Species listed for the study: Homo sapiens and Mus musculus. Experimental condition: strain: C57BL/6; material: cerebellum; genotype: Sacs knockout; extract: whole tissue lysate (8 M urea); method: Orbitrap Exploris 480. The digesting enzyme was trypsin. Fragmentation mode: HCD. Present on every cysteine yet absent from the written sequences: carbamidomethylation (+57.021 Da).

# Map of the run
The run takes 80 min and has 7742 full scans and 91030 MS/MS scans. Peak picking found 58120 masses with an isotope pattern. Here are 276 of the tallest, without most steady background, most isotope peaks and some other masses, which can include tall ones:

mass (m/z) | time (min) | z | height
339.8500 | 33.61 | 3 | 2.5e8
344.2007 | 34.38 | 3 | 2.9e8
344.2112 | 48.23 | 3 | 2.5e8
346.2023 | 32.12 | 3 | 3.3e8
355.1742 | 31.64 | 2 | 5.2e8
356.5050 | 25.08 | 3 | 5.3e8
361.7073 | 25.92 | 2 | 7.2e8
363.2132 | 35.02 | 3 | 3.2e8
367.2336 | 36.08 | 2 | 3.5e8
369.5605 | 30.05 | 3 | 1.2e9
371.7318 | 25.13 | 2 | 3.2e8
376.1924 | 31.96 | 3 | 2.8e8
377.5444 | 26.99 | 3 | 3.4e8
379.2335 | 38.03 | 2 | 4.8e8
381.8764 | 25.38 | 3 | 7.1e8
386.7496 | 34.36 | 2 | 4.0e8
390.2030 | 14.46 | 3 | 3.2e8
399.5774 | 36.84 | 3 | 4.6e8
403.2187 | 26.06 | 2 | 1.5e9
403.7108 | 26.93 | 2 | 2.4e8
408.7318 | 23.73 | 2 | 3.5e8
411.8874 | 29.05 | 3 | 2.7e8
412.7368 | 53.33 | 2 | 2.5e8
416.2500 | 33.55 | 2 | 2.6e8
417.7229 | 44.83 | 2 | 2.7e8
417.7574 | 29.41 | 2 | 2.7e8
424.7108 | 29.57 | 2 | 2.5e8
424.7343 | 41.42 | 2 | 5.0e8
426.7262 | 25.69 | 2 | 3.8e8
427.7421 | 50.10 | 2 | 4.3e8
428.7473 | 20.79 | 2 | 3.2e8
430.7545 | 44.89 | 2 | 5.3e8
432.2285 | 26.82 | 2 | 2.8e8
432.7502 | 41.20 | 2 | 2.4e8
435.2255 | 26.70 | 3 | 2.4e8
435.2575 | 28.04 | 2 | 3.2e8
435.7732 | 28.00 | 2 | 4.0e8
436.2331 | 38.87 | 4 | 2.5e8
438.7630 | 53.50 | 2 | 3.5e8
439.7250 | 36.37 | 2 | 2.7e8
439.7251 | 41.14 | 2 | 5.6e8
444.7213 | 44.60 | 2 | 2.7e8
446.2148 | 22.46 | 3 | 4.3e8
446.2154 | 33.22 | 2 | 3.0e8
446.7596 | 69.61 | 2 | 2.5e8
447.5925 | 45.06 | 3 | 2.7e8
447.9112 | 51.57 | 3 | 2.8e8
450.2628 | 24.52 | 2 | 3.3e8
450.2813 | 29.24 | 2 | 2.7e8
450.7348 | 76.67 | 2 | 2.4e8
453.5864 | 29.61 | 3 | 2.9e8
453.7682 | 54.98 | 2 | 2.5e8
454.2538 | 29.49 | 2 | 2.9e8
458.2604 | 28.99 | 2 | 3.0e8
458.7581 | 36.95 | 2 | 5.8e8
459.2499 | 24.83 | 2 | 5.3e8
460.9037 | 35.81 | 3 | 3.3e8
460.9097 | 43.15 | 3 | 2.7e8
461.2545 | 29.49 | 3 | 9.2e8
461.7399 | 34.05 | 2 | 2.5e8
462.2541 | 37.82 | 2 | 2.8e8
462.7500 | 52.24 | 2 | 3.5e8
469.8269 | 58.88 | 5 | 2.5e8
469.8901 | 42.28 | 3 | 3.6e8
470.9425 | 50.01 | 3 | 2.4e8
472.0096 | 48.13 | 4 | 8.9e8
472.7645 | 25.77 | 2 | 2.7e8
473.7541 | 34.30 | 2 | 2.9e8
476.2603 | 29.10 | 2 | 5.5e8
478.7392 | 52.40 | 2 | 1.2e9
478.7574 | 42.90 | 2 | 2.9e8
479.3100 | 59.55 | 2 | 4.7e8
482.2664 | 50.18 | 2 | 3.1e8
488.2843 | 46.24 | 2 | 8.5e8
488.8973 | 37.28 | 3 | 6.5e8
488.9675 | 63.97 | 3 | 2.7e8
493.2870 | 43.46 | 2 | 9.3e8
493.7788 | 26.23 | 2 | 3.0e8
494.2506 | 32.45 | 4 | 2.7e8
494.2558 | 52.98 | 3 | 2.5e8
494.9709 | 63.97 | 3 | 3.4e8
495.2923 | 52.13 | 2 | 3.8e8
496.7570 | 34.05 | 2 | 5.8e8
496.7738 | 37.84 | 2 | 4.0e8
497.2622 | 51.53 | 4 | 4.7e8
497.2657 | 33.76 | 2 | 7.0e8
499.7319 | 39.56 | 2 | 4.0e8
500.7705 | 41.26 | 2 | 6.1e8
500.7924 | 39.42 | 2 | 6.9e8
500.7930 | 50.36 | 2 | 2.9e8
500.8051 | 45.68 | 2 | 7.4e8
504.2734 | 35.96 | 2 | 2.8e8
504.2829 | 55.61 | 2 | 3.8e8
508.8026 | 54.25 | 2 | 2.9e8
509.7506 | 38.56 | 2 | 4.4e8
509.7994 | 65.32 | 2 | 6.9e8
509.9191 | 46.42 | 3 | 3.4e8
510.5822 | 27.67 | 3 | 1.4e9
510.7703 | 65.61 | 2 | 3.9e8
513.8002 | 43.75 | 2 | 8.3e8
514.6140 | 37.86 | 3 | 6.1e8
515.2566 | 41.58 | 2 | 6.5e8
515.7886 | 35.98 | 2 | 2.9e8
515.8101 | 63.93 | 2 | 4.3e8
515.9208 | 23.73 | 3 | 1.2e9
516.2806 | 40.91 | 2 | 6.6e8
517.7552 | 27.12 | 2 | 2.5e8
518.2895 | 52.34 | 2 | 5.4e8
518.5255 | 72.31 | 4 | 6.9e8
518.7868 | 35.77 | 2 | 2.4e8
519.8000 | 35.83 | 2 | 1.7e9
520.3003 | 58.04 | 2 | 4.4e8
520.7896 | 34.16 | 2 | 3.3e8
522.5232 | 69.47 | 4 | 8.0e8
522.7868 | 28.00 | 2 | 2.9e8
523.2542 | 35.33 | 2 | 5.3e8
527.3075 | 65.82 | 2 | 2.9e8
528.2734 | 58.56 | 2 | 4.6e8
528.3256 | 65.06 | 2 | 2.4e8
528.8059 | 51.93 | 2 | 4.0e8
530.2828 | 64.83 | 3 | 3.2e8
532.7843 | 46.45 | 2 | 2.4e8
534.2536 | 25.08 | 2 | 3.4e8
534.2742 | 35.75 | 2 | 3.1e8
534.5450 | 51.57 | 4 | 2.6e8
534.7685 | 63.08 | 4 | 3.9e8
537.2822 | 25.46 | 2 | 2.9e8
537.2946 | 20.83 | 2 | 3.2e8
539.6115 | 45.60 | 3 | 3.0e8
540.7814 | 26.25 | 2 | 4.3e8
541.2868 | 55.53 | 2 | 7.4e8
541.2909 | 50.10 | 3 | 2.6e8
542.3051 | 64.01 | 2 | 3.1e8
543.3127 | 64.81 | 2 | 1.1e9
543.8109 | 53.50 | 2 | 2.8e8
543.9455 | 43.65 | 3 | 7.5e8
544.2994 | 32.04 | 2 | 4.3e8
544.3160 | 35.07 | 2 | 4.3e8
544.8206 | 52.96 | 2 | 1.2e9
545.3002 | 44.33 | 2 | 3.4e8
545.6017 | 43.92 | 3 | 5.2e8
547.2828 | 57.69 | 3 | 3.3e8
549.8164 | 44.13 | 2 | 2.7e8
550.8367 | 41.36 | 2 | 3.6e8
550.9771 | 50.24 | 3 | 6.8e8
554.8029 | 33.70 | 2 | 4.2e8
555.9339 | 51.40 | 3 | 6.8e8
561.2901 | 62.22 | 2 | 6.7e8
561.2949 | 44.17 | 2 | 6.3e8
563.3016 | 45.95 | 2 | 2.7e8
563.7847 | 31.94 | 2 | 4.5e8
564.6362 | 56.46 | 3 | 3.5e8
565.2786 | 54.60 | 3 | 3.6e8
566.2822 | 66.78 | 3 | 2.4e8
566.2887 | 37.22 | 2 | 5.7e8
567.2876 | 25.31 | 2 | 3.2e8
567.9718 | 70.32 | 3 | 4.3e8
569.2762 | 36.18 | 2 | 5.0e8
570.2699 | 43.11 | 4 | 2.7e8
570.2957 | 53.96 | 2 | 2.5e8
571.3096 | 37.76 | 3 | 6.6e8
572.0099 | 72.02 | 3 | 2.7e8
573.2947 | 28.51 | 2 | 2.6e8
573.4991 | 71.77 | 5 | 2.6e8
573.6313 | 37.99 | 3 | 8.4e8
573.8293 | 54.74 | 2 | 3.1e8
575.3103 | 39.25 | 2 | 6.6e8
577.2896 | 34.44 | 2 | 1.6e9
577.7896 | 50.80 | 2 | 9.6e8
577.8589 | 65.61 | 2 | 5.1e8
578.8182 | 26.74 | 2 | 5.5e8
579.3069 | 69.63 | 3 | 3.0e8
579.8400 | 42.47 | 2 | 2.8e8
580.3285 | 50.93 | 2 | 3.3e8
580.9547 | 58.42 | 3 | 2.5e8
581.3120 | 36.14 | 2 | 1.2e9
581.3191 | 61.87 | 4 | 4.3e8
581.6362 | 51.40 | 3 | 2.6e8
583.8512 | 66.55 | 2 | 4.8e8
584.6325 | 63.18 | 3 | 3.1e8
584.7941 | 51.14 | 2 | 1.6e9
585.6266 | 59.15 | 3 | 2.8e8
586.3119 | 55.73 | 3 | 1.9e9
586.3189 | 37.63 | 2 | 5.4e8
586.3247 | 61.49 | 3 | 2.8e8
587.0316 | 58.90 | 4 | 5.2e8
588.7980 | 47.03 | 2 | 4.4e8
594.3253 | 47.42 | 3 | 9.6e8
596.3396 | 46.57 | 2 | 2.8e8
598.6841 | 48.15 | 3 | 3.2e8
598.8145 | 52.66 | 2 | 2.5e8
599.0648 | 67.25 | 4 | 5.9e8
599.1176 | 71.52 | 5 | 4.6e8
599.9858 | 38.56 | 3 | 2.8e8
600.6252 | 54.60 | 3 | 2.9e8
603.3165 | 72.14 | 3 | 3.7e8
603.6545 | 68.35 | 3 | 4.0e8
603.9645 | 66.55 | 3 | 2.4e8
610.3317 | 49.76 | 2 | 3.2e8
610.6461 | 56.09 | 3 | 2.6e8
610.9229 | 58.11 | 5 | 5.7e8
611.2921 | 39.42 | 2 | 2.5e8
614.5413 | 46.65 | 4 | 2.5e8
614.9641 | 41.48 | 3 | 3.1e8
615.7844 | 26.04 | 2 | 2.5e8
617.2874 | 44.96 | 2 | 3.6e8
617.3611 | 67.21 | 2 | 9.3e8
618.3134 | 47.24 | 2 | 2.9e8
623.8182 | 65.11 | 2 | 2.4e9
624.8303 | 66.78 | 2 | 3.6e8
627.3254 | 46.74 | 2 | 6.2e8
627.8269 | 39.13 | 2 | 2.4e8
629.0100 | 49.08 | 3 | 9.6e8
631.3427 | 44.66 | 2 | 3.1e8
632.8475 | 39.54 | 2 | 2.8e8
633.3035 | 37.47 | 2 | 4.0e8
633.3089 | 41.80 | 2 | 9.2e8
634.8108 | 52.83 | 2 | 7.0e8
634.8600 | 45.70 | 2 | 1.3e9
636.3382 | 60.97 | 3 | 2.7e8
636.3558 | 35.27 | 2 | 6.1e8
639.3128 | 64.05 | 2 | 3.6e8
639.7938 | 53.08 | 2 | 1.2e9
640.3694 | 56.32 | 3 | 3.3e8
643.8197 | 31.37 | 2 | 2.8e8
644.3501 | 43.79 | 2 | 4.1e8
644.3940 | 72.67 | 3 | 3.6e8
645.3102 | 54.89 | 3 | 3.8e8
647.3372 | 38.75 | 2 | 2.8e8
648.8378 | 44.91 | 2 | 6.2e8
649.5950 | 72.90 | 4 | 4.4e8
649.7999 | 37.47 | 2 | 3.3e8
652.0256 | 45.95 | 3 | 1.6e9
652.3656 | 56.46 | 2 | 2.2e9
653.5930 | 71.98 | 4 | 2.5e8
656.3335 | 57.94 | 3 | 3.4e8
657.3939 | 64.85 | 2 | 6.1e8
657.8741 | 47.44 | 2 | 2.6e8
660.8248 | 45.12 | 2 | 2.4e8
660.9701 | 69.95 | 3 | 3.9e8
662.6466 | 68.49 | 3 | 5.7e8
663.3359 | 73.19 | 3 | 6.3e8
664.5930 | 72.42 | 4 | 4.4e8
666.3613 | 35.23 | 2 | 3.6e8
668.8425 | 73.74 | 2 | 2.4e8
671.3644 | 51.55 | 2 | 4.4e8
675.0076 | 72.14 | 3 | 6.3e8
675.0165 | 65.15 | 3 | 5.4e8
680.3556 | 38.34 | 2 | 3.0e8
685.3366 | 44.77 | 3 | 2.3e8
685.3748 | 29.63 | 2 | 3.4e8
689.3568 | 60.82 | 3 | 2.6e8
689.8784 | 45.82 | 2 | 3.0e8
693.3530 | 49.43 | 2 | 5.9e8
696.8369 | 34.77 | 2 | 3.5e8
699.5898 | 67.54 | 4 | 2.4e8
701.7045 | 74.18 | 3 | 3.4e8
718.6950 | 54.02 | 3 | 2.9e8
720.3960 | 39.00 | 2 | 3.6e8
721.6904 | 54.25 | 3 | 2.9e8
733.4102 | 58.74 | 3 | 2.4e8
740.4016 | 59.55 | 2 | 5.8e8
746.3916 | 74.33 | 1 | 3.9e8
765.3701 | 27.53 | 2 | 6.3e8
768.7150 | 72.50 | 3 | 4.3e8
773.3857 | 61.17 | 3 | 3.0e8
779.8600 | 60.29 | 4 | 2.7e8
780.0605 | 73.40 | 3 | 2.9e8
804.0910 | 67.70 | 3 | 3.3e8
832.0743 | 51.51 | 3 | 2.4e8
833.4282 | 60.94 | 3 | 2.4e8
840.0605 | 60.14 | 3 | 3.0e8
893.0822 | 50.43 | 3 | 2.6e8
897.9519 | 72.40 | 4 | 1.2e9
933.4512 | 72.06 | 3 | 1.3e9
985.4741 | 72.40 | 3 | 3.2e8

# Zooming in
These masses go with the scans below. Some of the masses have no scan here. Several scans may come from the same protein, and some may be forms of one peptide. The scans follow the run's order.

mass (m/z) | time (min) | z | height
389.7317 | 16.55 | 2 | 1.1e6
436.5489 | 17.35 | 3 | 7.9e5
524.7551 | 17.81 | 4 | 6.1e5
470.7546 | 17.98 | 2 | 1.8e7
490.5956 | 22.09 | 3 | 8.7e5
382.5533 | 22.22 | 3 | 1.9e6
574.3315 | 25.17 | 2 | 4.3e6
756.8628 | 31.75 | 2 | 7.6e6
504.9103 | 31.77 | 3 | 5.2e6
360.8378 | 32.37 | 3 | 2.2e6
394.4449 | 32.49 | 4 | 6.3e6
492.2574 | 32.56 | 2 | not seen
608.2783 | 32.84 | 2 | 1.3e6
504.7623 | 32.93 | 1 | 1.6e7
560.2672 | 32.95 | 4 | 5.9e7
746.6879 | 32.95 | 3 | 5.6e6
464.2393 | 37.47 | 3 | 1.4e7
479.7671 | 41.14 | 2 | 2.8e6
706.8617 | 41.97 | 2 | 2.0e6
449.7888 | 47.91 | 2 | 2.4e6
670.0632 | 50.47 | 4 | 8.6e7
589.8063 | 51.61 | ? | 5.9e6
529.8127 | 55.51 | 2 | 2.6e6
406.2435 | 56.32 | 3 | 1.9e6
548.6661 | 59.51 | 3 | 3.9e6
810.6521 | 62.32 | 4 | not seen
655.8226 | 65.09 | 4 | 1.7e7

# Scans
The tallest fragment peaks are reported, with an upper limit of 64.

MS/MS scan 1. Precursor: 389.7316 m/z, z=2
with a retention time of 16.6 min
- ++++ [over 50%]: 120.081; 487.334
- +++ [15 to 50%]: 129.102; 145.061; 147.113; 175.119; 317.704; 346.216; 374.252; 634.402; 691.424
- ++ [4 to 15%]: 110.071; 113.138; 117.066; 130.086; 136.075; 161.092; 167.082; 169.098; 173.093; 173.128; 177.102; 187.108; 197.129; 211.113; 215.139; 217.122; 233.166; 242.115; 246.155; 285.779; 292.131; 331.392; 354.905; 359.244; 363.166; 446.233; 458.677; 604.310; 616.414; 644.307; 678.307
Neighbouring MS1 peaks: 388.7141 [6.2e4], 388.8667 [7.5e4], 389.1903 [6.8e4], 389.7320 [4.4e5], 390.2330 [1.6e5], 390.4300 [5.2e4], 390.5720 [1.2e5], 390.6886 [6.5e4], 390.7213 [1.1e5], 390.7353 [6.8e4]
Peak annotations: 147.11 y1 +K, 374.25 y3 +AR, 487.33 y4 +L, 634.40 y5 +F, 317.70 y5(2+), 691.42 y6 +G, 346.22 y6(2+), 145.06 b2 +SG, 292.13 b3 +F, 129.10 y1-H2O, 130.09 y1-NH3, 117.07 a2, 120.08 imm F
Top hit: SGFLARK
P(correct): 0.98
Runners-up: none
Protein: PH and SEC7 domain-containing protein 3 (Psd3, Q2PFD7)

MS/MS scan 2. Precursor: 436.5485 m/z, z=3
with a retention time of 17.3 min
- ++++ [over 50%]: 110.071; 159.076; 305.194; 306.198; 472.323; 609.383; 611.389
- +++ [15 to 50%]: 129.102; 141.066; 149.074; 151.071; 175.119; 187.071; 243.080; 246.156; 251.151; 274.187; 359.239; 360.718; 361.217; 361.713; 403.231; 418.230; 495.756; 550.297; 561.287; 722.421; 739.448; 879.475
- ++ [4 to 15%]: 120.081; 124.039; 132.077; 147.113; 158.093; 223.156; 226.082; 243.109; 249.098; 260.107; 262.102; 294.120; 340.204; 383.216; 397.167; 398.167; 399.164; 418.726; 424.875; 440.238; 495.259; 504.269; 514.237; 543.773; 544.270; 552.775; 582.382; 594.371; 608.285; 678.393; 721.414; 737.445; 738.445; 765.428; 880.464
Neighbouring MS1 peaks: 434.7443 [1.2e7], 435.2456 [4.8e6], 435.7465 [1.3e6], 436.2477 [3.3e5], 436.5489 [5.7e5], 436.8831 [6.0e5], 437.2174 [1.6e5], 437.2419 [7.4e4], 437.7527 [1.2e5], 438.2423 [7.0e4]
Peak annotations: 175.12 y1 +R, 274.19 y2 +V, 403.23 y3 +E, 550.30 y4 +F, 678.39 y5 +K, 765.43 y6 +S, 383.22 y6(2+), 879.48 y7 +N, 440.24 y7(2+), 504.27 y8(2+) +Q, 561.29 y9(2+) +N, 187.07 b2 +GE, 158.09 y1-NH3, 495.26 y8-H2O(2+), 495.76 y8-NH3(2+), 552.78 y9-NH3(2+), 159.08 a2, 120.08 imm F
Top hit: GENQNSKFEVR
P(correct): 0.99
Runners-up: none
Protein: Secretogranin-1 (Chgb, P16014)

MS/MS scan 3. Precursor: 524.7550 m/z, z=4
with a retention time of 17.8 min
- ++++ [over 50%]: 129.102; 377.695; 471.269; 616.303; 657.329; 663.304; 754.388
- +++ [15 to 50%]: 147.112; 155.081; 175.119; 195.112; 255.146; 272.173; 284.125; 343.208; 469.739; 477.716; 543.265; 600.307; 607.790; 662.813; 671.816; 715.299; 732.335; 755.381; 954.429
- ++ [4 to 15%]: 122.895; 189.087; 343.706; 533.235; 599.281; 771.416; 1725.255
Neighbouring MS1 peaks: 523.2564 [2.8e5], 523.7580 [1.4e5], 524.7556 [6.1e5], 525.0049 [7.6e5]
Peak annotations: 175.12 y1 +R, 272.17 y2 +P, 343.21 y3 +A, 471.27 y4 +Q, 600.31 y5 +E, 657.33 y6 +G, 754.39 y7 +P, 377.70 y7(2+), 715.30 b6, 543.27 b9(2+) +KLE, 607.79 b10(2+) +E, 671.82 b11(2+) +Q, 255.15 y2-NH3, 469.74 b8-H2O(2+), 599.28 b10-NH3(2+), 662.81 b11-H2O(2+), 663.30 b11-NH3(2+), 155.08 PG internal, 284.13 PGE internal
Top hit: ERADNEKLEEQPGEQAPR
P(correct): 0.99
Runners-up: none
Protein: Hepatoma-derived growth factor-related protein 2 (Hdgfl2, Q3UMU9)

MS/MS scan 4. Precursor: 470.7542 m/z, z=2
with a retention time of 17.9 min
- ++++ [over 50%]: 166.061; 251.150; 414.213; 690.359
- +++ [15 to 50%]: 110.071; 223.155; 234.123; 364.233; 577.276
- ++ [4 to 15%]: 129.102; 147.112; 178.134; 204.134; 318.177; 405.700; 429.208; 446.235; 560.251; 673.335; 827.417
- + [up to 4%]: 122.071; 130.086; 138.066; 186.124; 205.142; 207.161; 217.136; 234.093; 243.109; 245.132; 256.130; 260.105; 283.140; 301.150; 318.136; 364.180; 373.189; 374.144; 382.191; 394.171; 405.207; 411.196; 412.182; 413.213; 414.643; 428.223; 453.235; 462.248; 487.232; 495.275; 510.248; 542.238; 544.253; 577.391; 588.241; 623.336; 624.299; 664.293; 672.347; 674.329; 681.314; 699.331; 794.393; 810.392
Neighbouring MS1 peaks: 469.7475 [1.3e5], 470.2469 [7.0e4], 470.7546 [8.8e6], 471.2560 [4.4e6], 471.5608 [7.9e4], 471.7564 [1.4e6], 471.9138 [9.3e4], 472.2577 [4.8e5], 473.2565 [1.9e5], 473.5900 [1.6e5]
Peak annotations: 147.11 y1 +K, 204.13 y2 +G, 318.18 y3 +N, 446.24 y4 +Q, 577.28 y5 +M, 690.36 y6 +L, 827.42 y7 +H, 414.21 y7(2+), 251.15 b2 +IH, 364.23 b3 +L, 495.28 b4 +M, 623.34 b5 +Q, 794.39 b7 +NG, 129.10 y1-H2O, 130.09 y1-NH3, 186.12 y2-H2O, 301.15 y3-NH3, 428.22 y4-H2O, 429.21 y4-NH3, 560.25 y5-NH3, 673.34 y6-NH3, 810.39 y7-NH3, 405.70 y7-NH3(2+), 223.16 a2, 217.14 LM-CO internal, 243.11 QN internal, 245.13 LM internal, 260.11 MQ internal, 373.19 LMQ internal, 382.19 HLM internal, 487.23 LMQN internal, 510.25 HLMQ internal, 110.07 imm H
Top hit: IHLMQNGK
P(correct): 0.99
Runners-up: none
Protein: Synaptotagmin-1 (Syt1, P46096) (or a close relative)

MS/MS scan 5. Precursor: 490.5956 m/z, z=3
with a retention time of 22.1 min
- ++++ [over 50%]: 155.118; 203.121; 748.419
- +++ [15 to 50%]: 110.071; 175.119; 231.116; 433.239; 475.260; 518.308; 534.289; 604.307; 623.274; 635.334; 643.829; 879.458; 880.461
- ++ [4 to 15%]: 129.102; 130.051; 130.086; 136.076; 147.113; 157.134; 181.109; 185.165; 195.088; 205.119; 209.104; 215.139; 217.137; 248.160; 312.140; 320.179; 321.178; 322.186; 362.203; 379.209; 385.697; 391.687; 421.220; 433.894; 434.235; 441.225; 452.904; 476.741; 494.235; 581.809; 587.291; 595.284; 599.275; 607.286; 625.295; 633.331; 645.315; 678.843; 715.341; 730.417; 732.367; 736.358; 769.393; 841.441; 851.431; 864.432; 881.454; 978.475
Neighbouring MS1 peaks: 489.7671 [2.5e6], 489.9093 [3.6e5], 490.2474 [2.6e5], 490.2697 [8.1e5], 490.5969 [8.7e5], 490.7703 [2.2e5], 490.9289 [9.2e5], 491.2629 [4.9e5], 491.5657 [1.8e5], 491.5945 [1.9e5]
Peak annotations: 175.12 y1 +R, 322.19 y2 +F, 518.31 y4 +PV, 633.33 y5 +D, 385.70 y6(2+) +H, 841.44 y7 +A, 421.22 y7(2+), 978.48 y8 +H, 581.81 y10(2+) +AL, 433.89 y11(3+) +H, 678.84 y12(2+) +G, 452.90 y12(3+), 379.21 b4, 476.74 b9(2+), 110.07 imm H
Top hit: IGHALHAHDPVFR
P(correct): 0.99
Runners-up: none
Protein: Phytanoyl-CoA dioxygenase domain-containing protein 1 (Phyhd1, Q9DB26)
Apparently also in the isolation window: VMLTTAGGTK (2+), giving 147.11 y1, 231.12 b2, 248.16 y2, 362.20 y4, 433.24 y5, 534.29 y6, 635.33 y7, 748.42 y8, 879.46 y9

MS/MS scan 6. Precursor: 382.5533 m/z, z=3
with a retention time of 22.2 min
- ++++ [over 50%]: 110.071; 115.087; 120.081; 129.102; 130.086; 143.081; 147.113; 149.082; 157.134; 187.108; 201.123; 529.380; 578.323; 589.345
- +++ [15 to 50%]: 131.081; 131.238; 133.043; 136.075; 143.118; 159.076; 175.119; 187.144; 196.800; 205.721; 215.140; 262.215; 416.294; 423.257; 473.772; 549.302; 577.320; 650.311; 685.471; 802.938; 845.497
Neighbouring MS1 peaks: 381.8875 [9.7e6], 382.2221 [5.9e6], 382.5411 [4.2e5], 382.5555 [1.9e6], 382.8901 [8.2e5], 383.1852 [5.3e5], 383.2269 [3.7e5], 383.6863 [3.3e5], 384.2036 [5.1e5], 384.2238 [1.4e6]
Peak annotations: 147.11 y1 +K, 416.29 y3 +LR, 529.38 y4 +L, 685.47 y6 +GV, 845.50 y7 +C, 423.26 y7(2+), 473.77 y8(2+) +T, 143.08 b2 +AA, 129.10 y1-H2O, 130.09 y1-NH3, 115.09 a2, 133.04 imm C(cam)
Top hit: AAGTCGVLLRK
P(correct): 0.99
Runners-up: none
Protein: Large ribosomal subunit protein uL2m (Mrpl2, Q9D773)

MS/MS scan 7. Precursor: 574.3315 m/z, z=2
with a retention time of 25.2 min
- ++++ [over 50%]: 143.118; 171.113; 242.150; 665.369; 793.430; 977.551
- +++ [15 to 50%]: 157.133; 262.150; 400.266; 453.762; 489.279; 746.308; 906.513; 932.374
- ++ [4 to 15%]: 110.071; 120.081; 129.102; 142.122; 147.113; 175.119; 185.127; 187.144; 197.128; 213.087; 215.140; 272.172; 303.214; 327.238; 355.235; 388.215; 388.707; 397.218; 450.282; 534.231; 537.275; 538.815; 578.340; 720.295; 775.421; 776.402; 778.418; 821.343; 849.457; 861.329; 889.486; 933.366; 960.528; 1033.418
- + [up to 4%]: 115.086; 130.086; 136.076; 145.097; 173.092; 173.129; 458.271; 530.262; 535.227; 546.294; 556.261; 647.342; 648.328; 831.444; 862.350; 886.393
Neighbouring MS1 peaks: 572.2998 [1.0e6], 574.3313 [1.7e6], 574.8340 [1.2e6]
Peak annotations: 147.11 y1 +K, 303.21 y2 +R, 450.28 y3 +F, 578.34 y4 +Q, 665.37 y5 +S, 793.43 y6 +Q, 397.22 y6(2+), 906.51 y7 +I, 453.76 y7(2+), 977.55 y8 +A, 489.28 y8(2+), 538.82 y9(2+) +V, 171.11 b2 +AV, 242.15 b3 +A, 355.24 b4 +I, 129.10 y1-H2O, 130.09 y1-NH3, 775.42 y6-H2O, 776.40 y6-NH3, 388.22 y6-H2O(2+), 388.71 y6-NH3(2+), 889.49 y7-NH3, 960.53 y8-NH3, 143.12 a2, 327.24 a4, 157.13 AI-CO internal, 185.13 AI internal, 120.08 imm F
Top hit: AVAIQSQFRK
P(correct): 0.99
Runners-up: none
Protein: Calmodulin regulator protein PCP4 (Pcp4, P63054)

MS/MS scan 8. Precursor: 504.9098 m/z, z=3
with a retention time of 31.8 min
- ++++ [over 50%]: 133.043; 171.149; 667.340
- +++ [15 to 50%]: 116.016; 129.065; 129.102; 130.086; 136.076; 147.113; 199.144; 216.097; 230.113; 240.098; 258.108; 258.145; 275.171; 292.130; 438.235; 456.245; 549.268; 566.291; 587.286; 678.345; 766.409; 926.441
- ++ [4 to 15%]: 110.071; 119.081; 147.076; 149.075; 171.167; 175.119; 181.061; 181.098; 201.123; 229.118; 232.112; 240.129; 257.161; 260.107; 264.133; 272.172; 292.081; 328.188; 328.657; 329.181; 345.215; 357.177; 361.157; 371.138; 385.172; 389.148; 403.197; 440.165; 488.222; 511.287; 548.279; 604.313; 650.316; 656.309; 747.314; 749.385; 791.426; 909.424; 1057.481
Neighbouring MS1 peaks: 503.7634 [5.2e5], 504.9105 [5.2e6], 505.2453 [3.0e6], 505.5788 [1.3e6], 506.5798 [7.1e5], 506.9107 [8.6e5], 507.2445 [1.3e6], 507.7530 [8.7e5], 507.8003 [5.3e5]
Peak annotations: 147.11 y1 +K, 275.17 y2 +Q, 438.24 y3 +Y, 566.29 y4 +Q, 667.34 y5 +T, 766.41 y6 +V, 926.44 y7 +C, 1057.48 y8 +M, 199.14 b2 +VV, 328.19 b3 +E, 456.25 b4 +Q, 587.29 b5 +M, 747.31 b6 +C, 129.10 y1-H2O, 130.09 y1-NH3, 257.16 y2-H2O, 258.15 y2-NH3, 548.28 y4-H2O, 549.27 y4-NH3, 650.32 y5-NH3, 749.39 y6-NH3, 171.15 a2, 201.12 VT internal, 229.12 VE internal, 230.11 TQ internal, 232.11 QM-CO internal, 240.10 EQ-H2O internal, 258.11 EQ internal, 260.11 QM internal, 264.13 QY-CO internal, 292.08 MC internal, 292.13 QY internal, 329.18 VTQ internal, 357.18 VEQ internal, 371.14 EQM-H2O internal, 389.15 EQM internal, 133.04 imm C(cam), 136.08 imm Y
Top hit: VVEQMCVTQYQK
P(correct): 0.99
Runners-up: none
Protein: Major prion protein (Prnp, P04925)

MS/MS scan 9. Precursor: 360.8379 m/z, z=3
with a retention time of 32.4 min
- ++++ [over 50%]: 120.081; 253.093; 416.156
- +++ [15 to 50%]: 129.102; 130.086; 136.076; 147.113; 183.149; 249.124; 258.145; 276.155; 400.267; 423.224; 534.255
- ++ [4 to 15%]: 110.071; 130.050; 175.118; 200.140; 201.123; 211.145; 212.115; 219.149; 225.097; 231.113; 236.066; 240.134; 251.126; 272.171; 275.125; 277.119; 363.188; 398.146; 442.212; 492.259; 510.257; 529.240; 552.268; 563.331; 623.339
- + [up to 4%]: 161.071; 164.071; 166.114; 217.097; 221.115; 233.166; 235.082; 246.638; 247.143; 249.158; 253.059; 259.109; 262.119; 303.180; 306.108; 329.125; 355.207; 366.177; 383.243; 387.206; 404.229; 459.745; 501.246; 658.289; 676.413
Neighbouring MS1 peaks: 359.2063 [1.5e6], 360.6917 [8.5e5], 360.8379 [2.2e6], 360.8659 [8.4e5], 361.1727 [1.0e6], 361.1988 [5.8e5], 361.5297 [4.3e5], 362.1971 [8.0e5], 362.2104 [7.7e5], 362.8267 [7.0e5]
Peak annotations: 147.11 y1 +K, 276.16 y2 +E, 423.22 y3 +F, 212.12 y3(2+), 552.27 y4 +E, 253.09 b2 +DH, 416.16 b3 +Y, 529.24 b4 +L, 658.29 b5 +E, 129.10 y1-H2O, 130.09 y1-NH3, 258.15 y2-H2O, 534.26 y4-H2O, 235.08 b2-H2O, 398.15 b3-H2O, 225.10 a2, 501.25 a4, 249.12 EF-CO internal, 259.11 EF-H2O internal, 277.12 EF internal, 110.07 imm H, 120.08 imm F, 136.08 imm Y
Top hit: DHYLEFEK
P(correct): 0.99
Runners-up: none
Protein: PH and SEC7 domain-containing protein 3 (Psd3, Q2PFD7)

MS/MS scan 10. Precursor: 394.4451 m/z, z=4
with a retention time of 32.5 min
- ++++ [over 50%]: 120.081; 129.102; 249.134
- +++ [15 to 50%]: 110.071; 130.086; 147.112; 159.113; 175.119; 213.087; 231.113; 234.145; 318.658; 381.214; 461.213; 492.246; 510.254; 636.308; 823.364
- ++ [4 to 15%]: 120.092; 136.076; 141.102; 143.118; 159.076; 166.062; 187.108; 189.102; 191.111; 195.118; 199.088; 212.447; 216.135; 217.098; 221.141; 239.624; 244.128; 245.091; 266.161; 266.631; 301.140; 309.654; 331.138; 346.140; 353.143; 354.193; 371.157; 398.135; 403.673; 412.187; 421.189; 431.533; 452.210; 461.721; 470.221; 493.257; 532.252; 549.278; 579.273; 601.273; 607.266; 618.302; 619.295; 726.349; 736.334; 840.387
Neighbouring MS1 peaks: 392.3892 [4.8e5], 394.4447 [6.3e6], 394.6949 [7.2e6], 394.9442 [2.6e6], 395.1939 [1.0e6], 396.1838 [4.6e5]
Peak annotations: 147.11 y1 +K, 234.15 y2 +S, 381.21 y3 +F, 191.11 y3(2+), 510.25 y4 +E, 579.27 y5 +S(-18.01), 726.35 y6 +F, 840.39 y7 +N, 266.16 b2 +KH, 239.62 b4(2+) +PD, 549.28 b5 +A, 636.31 b6 +S, 318.66 b6(2+), 129.10 y1-H2O, 130.09 y1-NH3, 216.14 y2-H2O, 492.25 y4-H2O, 823.36 y7-NH3, 412.19 y7-NH3(2+), 461.72 y8-NH3(2+), 249.13 b2-NH3, 461.21 b4-NH3, 231.11 b4-NH3(2+), 532.25 b5-NH3, 266.63 b5-NH3(2+), 618.30 b6-H2O, 309.65 b6-H2O(2+), 159.08 AS internal, 159.11 SV-CO internal, 187.11 SV internal, 189.10 FS(-18.01)-CO internal, 199.09 FS(-18.01)-H2O internal, 213.09 PD internal, 217.10 FS(-18.01) internal, 331.14 NFS(-18.01) internal, 346.14 FS(-18.01)E internal, 371.16 PDAS internal, 110.07 imm H, 120.08 imm F
Top hit: KHPDASVNFS(-18.01)EFSK
P(correct): 0.85
Runners-up: KHPDASVNFSE(-18.01)FSK [0.05]
Protein: High mobility group protein B1 (Hmgb1, P63158)

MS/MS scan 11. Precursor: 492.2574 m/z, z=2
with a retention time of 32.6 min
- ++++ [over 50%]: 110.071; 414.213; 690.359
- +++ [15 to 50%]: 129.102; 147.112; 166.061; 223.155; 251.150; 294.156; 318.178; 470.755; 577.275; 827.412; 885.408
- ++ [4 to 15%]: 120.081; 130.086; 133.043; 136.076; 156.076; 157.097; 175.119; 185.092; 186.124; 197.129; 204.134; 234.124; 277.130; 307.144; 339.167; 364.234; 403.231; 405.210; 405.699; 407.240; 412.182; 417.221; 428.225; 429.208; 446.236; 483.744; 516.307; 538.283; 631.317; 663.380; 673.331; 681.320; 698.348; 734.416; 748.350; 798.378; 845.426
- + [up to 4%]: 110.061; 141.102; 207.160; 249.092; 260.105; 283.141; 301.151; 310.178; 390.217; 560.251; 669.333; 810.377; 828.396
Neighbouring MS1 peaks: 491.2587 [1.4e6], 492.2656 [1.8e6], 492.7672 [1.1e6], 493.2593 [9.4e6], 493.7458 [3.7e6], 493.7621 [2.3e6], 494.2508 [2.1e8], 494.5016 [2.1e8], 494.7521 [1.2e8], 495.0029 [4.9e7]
Against scan 4, this peptide measures about 43.01 Da heavier. Shared peaks include scan 4's y1, y2, y3, y4, y5, y6, y7 and y7(2+). Shifted by that mass: that scan's b2 to 294.16, b3 to 407.24, b4 to 538.28.
Peak annotations: 147.11 y1 +K, 204.13 y2 +G, 318.18 y3 +N, 446.24 y4 +Q, 577.28 y5 +M, 690.36 y6 +L, 827.41 y7 +H, 414.21 y7(2+), 157.10 b1 +(+43.01)-I, 294.16 b2 +H, 407.24 b3 +L, 538.28 b4 +M, 130.09 y1-NH3, 186.12 y2-H2O, 301.15 y3-NH3, 428.23 y4-H2O, 429.21 y4-NH3, 560.25 y5-NH3, 673.33 y6-NH3, 405.70 y7-NH3(2+), 129.10 a1, 483.74 precursor-NH3(2+), 223.16 HL-CO internal, 251.15 HL internal, 260.11 MQ internal, 110.07 imm H
Top hit: (+43.01)-IHLMQNGK
P(correct): 0.90
Runners-up: none
Protein: Synaptotagmin-1 (Syt1, P46096) (or a close relative)

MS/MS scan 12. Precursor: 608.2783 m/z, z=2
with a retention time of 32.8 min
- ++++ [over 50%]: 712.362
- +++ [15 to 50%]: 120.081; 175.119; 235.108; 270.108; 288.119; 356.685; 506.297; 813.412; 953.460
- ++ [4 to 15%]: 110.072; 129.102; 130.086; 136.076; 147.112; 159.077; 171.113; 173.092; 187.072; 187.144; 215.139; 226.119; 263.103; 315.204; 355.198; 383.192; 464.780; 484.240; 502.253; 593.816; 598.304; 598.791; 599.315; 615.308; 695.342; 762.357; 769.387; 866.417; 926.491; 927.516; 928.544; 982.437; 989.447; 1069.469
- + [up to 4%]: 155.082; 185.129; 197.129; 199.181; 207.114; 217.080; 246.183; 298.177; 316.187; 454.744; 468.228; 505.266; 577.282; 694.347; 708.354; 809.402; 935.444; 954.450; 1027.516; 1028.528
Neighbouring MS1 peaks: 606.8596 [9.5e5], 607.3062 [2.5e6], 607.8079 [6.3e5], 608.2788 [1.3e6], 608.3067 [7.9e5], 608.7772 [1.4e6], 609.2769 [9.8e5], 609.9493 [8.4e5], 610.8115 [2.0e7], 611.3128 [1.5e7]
Peak annotations: 147.11 y1 +K, 246.18 y2 +V, 506.30 y4 +PY, 708.35 y6 +SD, 809.40 y7 +T, 866.42 y8 +G, 953.46 y9 +S, 263.10 b2 +DF, 129.10 y1-H2O, 130.09 y1-NH3, 935.44 y9-H2O, 468.23 y9-H2O(2+), 235.11 a2, 120.08 imm F, 136.08 imm Y
Top hit: DFSGTSDPYVK
P(correct): 0.99
Runners-up: none
Protein: Synaptotagmin-9 (Syt9, Q9R0N9)

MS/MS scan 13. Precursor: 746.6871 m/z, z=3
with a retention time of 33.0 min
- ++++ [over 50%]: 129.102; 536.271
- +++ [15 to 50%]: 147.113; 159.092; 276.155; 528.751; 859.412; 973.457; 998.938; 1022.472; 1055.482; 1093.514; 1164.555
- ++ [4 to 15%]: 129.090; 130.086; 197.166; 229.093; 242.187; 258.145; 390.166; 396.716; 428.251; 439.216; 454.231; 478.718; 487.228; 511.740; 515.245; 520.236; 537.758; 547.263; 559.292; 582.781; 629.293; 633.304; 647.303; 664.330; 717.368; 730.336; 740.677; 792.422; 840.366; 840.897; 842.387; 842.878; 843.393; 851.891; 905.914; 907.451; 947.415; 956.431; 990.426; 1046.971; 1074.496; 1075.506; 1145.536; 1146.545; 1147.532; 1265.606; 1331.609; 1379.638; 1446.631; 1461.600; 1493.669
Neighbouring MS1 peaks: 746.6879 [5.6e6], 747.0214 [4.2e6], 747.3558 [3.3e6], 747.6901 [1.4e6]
Peak annotations: 147.11 y1 +K, 276.16 y2 +E, 439.22 y3 +Y, 536.27 y4 +P, 664.33 y5 +Q, 792.42 y6 +K, 396.72 y6(2+), 907.45 y7 +D, 454.23 y7(2+), 1022.47 y8 +D, 511.74 y8(2+), 1093.51 y9 +A, 547.26 y9(2+), 1164.56 y10 +A, 582.78 y10(2+), 1265.61 y11 +T, 633.30 y11(2+), 1379.64 y12 +N, 1493.67 y13 +N, 905.91 y15(2+) +MW, 998.94 y17(2+) +GE, 1055.48 y18(2+) +L, 242.19 b2 +KL, 428.25 b4 +GE, 559.29 b5 +M, 859.41 b7 +WN, 973.46 b8 +N, 487.23 b8(2+), 1074.50 b9 +T, 537.76 b9(2+), 1145.54 b10 +A, 1331.61 b12 +AD, 1446.63 b13 +D, 851.89 b15(2+) +KQ, 129.10 y1-H2O, 130.09 y1-NH3, 258.15 y2-H2O, 647.30 y5-NH3, 1075.51 y9-H2O, 1146.55 y10-H2O, 1147.53 y10-NH3, 990.43 y17-NH3(2+), 1046.97 y18-NH3(2+), 842.39 b7-NH3, 956.43 b8-NH3, 478.72 b8-NH3(2+), 528.75 b9-H2O(2+), 842.88 b15-H2O(2+), 843.39 b15-NH3(2+), 740.68 precursor-H2O(3+), 229.09 NN internal, 390.17 PYE internal, 159.09 imm W
Top hit: KLGEMWNNTAADDKQPYEK
P(correct): 0.99
Runners-up: none
Protein: High mobility group protein B1 (Hmgb1, P63158)

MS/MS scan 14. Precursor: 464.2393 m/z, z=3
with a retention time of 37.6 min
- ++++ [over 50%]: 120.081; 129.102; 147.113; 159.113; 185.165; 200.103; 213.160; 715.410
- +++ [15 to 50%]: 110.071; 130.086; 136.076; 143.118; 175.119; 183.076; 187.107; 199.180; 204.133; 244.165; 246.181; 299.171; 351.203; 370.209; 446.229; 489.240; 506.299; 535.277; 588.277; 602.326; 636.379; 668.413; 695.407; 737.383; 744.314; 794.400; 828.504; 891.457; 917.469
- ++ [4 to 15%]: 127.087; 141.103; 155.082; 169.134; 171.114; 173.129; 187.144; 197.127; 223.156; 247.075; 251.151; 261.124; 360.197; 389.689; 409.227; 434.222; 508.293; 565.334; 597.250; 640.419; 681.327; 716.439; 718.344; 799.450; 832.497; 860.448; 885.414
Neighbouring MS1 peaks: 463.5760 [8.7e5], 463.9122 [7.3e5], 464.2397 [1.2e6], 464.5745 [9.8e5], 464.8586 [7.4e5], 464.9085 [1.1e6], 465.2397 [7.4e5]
Peak annotations: 147.11 y1 +K, 246.18 y2 +V, 506.30 y4 +PY, 860.45 y8, 917.47 y9 +G, 588.28 b6, 885.41 b9 +LS(-18.01)D, 129.10 y1-H2O, 130.09 y1-NH3, 136.08 imm Y
Top hit: KMDVGGLS(-18.01)DPYVK
P(correct): 0.50
Runners-up: KMDVGGLSD(-18.01)PYVK [0.40]
Protein: Synaptotagmin-1 (Syt1, P46096) (or a close relative)

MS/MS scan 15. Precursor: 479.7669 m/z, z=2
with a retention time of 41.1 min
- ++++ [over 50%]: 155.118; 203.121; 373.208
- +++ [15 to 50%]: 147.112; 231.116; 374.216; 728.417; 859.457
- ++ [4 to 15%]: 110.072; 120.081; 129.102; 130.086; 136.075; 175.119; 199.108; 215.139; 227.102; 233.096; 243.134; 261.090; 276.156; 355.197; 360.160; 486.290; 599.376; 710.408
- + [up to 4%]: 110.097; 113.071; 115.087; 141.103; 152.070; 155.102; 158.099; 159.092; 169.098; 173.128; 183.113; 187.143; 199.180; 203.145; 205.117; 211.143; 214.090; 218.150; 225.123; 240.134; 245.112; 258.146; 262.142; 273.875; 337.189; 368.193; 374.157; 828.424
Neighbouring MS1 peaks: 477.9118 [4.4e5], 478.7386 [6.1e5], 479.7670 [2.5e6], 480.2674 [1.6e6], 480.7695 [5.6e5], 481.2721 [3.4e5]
Peak annotations: 147.11 y1 +K, 276.16 y2 +E, 373.21 y3 +P, 486.29 y4 +L, 599.38 y5 +L, 728.42 y6 +E, 859.46 y7 +M, 231.12 b2 +VM, 360.16 b3 +E, 129.10 y1-H2O, 130.09 y1-NH3, 258.15 y2-H2O, 355.20 y3-H2O, 710.41 y6-H2O, 203.12 a2, 199.11 PE-CO internal, 211.14 LP internal, 215.14 EL-CO internal, 225.12 EL-H2O internal, 227.10 PE internal, 233.10 ME-CO internal, 243.13 EL internal, 261.09 ME internal
Top hit: VMELLPEK
P(correct): 0.99
Runners-up: none
Protein: Rab3 GTPase-activating protein non-catalytic subunit (Rab3gap2, Q8BMG7)

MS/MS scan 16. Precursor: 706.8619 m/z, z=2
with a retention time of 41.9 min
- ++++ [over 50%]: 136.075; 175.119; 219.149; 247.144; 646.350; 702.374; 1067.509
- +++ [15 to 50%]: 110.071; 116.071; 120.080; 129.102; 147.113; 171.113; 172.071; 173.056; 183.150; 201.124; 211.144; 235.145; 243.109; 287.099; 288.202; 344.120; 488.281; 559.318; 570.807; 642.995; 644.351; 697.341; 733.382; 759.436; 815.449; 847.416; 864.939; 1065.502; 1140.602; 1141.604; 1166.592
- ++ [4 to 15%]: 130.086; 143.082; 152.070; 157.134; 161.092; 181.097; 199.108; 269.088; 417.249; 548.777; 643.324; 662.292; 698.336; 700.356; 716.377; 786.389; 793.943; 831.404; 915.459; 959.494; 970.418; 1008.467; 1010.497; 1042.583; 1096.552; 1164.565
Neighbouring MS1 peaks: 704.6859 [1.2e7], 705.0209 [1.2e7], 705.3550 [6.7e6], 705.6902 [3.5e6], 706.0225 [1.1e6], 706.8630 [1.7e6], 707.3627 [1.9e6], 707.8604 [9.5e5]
Peak annotations: 175.12 y1 +R, 288.20 y2 +L, 417.25 y3 +E, 488.28 y4 +A, 646.35 y6 +TG, 733.38 y7 +S, 847.42 y8 +N, 1010.50 y9 +Y, 1067.51 y10 +G, 1166.59 y11 +V, 247.14 b2 +VF, 219.15 a2, 120.08 imm F, 136.08 imm Y
Top hit: VFVGYNSTGAELR
P(correct): 0.99
Runners-up: none
Protein: Synaptotagmin-1 (Syt1, P46096)

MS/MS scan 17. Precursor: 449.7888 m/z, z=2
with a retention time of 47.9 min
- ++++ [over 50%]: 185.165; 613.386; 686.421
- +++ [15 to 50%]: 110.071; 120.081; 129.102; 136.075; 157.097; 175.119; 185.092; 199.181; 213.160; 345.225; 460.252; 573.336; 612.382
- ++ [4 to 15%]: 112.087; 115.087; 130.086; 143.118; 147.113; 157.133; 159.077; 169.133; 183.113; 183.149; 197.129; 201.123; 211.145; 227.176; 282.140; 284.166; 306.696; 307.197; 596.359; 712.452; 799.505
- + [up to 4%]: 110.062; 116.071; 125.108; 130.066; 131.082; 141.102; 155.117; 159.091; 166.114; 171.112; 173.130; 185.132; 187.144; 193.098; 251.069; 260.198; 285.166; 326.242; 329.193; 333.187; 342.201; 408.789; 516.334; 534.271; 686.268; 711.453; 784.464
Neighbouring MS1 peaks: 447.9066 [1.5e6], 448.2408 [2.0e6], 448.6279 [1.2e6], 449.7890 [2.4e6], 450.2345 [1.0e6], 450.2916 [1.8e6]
Peak annotations: 175.12 y1 +R, 345.23 y3 +VA, 460.25 y4 +D, 573.34 y5 +L, 686.42 y6 +L, 799.51 y7 +I, 213.16 b2 +VI, 326.24 b3 +L, 185.17 a2, 143.12 VA-CO internal, 171.11 VA internal, 199.18 IL-CO internal, 227.18 IL internal, 342.20 LLD internal, 112.09 imm R-NH3
Top hit: VILLDVAR
P(correct): 0.95
Runners-up: none
Protein: Rab3 GTPase-activating protein non-catalytic subunit (Rab3gap2, Q8BMG7)

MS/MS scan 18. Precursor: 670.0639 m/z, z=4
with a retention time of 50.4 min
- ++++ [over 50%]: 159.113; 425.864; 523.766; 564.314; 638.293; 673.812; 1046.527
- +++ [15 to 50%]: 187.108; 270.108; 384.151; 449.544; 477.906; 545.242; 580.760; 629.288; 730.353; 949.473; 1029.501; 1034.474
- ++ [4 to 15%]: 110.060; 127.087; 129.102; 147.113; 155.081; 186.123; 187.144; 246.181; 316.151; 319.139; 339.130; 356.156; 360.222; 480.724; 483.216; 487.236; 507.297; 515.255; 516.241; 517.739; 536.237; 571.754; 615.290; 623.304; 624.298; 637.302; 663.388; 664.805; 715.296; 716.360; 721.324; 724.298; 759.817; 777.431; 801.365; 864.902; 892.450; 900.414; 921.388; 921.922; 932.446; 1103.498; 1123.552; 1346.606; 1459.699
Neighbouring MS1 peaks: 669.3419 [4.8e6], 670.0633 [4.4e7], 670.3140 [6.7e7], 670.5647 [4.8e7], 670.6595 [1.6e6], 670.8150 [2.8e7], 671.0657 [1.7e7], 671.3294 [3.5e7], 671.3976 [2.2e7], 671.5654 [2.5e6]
Peak annotations: none made
Top hit: none found

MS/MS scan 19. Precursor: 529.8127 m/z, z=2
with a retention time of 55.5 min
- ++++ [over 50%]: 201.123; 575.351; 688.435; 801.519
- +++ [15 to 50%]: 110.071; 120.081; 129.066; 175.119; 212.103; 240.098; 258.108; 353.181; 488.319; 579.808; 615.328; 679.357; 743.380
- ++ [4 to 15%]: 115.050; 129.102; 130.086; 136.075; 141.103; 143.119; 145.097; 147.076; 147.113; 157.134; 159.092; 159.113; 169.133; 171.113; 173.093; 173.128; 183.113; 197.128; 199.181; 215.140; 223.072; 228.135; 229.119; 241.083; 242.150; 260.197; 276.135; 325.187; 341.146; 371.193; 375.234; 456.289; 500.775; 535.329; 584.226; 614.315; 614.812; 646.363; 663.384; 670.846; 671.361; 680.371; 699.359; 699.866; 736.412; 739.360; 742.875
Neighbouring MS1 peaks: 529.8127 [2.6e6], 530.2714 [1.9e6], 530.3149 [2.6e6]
Peak annotations: 175.12 y1 +R, 375.23 y3 +SL, 488.32 y4 +L, 575.35 y5 +S, 688.44 y6 +L, 801.52 y7 +L, 258.11 b2 +EQ, 371.19 b3 +L, 456.29 y8-H2O(2+), 240.10 b2-H2O, 241.08 b2-NH3, 353.18 b3-H2O, 173.13 LS-CO internal, 183.11 LS-H2O internal, 201.12 LS internal, 242.15 QL internal
Top hit: EQLLSLSLR
P(correct): 0.99
Runners-up: none
Protein: Type II inositol 3,4-bisphosphate 4-phosphatase (Inpp4b, Q6P1Y8)

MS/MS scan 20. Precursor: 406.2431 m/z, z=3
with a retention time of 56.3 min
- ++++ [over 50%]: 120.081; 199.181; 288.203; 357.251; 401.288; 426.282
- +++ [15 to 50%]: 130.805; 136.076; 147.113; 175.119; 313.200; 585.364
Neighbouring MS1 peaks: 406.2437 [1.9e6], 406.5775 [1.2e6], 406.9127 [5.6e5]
Peak annotations: 175.12 y1 +R, 288.20 y2 +L, 401.29 y3 +L, 313.20 b3 +RVG, 426.28 b4 +L, 120.08 b2-NH3(2+)
Top hit: RVGLENFLLR
P(correct): 0.99
Runners-up: none
Protein: Sorting nexin-4 (Snx4, Q91YJ2)

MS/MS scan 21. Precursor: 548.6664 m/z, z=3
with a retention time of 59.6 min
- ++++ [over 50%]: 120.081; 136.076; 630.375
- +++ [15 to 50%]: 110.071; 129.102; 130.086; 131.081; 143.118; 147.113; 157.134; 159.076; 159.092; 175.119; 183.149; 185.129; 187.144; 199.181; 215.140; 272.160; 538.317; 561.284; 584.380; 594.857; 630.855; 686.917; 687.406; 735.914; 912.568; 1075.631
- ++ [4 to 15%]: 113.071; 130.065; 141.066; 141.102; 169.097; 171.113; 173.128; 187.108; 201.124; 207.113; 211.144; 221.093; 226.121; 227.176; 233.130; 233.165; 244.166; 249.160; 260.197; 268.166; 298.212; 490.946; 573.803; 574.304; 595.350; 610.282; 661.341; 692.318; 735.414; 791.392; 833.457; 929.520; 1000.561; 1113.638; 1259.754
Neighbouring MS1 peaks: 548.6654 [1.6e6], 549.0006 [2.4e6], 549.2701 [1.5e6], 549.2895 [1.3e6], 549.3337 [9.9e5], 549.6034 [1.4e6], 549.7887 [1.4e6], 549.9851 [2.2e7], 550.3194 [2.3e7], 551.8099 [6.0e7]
Peak annotations: 147.11 y1 +K, 260.20 y2 +L, 187.14 y3(2+) +I, 244.17 y5(2+) +GG, 584.38 y6 +P, 912.57 y9 +TAR, 1075.63 y10 +Y, 538.32 y10(2+), 594.86 y11(2+) +L, 1259.75 y12 +A, 630.38 y12(2+), 686.92 y13(2+) +L, 159.08 b2 +SA, 272.16 b3 +L, 129.10 y1-H2O, 130.09 y1-NH3, 141.07 b2-H2O, 131.08 a2, 143.12 GI-CO internal, 157.13 AL-CO internal, 171.11 GI internal, 185.13 AL internal, 199.18 LL-CO internal, 227.18 LL internal, 298.21 ALL internal, 136.08 imm Y
Top hit: SALLALYTARPGGILK
P(correct): 0.99
Runners-up: none
Protein: Type II inositol 3,4-bisphosphate 4-phosphatase (Inpp4b, Q6P1Y8)

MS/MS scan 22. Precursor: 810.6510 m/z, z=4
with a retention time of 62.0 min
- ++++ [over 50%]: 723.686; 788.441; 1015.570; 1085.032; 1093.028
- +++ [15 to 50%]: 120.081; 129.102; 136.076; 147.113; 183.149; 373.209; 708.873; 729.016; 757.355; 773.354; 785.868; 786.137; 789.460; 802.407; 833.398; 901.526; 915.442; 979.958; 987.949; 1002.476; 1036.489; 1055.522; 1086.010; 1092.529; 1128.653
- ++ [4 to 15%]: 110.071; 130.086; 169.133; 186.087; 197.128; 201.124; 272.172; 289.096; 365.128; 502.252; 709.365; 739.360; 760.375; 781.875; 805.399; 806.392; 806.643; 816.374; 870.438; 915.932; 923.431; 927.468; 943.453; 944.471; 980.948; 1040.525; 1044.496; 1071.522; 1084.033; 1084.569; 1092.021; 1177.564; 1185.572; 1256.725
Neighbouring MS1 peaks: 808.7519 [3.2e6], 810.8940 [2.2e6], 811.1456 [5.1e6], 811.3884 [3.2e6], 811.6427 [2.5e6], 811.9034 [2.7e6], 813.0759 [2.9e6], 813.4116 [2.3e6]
Peak annotations: none made
Top hit: unknown

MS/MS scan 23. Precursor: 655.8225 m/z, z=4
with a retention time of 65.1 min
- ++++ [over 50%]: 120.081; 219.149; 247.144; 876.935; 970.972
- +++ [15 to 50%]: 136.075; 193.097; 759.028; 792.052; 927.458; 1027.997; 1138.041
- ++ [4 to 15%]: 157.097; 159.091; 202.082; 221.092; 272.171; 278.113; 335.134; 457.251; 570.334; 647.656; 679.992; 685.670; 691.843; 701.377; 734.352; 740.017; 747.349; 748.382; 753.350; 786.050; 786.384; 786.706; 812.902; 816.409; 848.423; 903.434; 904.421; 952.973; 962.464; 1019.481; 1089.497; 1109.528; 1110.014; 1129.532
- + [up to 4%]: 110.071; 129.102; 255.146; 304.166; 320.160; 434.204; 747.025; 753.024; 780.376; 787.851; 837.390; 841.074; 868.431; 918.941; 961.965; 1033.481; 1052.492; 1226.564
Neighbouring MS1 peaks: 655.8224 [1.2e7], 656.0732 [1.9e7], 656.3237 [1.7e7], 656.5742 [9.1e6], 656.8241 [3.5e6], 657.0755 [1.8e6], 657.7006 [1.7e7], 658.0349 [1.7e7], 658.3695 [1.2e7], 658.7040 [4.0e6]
Peak annotations: 272.17 y2 +PR, 457.25 y4 +AN, 570.33 y5 +L, 701.38 y6 +M, 816.41 y7 +D, 903.43 y8 +S, 1226.56 y10 +HW, 691.84 y11(2+) +R, 748.38 y12(2+) +L, 812.90 y13(2+) +E, 848.42 y14(2+) +A, 876.94 y15(2+) +G, 927.46 y16(2+) +T, 970.97 y17(2+) +S, 647.66 y17(3+), 1028.00 y18(2+) +N, 685.67 y18(3+), 1109.53 y19(2+) +Y, 740.02 y19(3+), 1138.04 y20(2+) +G, 759.03 y20(3+), 792.05 y21(3+) +V, 841.07 y22(3+) +F, 247.14 b2 +VF, 868.43 b8, 255.15 y2-NH3, 918.94 y16-NH3(2+), 961.97 y17-H2O(2+), 962.46 y17-NH3(2+), 1019.48 y18-NH3(2+), 1129.53 y20-NH3(2+), 219.15 a2, 129.10 VG-CO internal, 157.10 VG internal, 193.10 GY-CO internal, 202.08 NS internal, 221.09 GY internal, 278.11 YN internal, 304.17 FVG internal, 320.16 VGY internal, 335.13 GYN internal, 434.20 VGYN internal, 110.07 imm H, 120.08 imm F, 136.08 imm Y, 159.09 imm W
Top hit: VFVGYNSTGAELRHWSDMLANPR
P(correct): 0.99
Runners-up: none
Protein: Synaptotagmin-1 (Syt1, P46096)

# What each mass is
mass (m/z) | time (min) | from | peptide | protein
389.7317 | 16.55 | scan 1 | SGFLARK | Psd3
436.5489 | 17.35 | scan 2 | GENQNSKFEVR | Chgb
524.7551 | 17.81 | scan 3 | ERADNEKLEEQPGEQAPR | Hdgfl2
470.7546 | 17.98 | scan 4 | IHLMQNGK | Syt1 (or a close relative)
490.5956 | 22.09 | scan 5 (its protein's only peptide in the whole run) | IGHALHAHDPVFR | Phyhd1 (rests on one peptide)
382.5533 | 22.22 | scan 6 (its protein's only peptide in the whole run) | AAGTCGVLLRK | Mrpl2 (rests on one peptide)
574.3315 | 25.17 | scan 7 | AVAIQSQFRK | Pcp4
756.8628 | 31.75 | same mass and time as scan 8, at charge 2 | VVEQMCVTQYQK | Prnp
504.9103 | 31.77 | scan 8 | VVEQMCVTQYQK | Prnp
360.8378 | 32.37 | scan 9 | DHYLEFEK | Psd3
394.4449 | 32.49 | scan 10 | KHPDASVNFS(-18.01)EFSK (site uncertain) | Hmgb1
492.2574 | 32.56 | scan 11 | (+43.01)-IHLMQNGK | Syt1 (or a close relative)
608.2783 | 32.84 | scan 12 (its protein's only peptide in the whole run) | DFSGTSDPYVK | Syt9 (rests on one peptide)
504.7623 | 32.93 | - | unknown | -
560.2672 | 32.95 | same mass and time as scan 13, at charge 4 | KLGEMWNNTAADDKQPYEK | Hmgb1
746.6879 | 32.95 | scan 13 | KLGEMWNNTAADDKQPYEK | Hmgb1
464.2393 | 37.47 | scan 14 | KMDVGGLS(-18.01)DPYVK (site uncertain) | Syt1 (or a close relative)
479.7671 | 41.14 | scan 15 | VMELLPEK | Rab3gap2
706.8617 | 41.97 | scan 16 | VFVGYNSTGAELR | Syt1
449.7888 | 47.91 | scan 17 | VILLDVAR | Rab3gap2
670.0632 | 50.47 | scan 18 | unknown | -
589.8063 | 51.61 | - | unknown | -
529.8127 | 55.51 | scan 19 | EQLLSLSLR | Inpp4b
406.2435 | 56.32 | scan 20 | RVGLENFLLR | Snx4
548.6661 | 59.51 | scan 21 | SALLALYTARPGGILK | Inpp4b
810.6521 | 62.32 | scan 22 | unknown | -
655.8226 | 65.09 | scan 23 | VFVGYNSTGAELRHWSDMLANPR | Syt1

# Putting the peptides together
- Scans 1 and 9: 2 peptides of PH and SEC7 domain-containing protein 3 (Psd3, Q2PFD7). These scans cover residues 778-784 and 960-967 of its 1037 residues.
- Scans 4, 11, 14, 16 and 23: 4 peptides of Synaptotagmin-1 (Syt1, P46096). These scans cover residues 301-321 and 376-398 of its 421 residues. 2 of the peptides could also come from a close relative.
- Scans 10 and 13: 2 peptides of High mobility group protein B1 (Hmgb1, P63158). These scans cover residues 30-43 and 128-146 of its 215 residues.
- Scans 15 and 17: 2 peptides of Rab3 GTPase-activating protein non-catalytic subunit (Rab3gap2, Q8BMG7). These scans cover residues 406-413 and 1339-1346 of its 1366 residues.
- Scans 19 and 21: 2 peptides of Type II inositol 3,4-bisphosphate 4-phosphatase (Inpp4b, Q6P1Y8). These scans cover residues 143-151 and 451-466 of its 924 residues.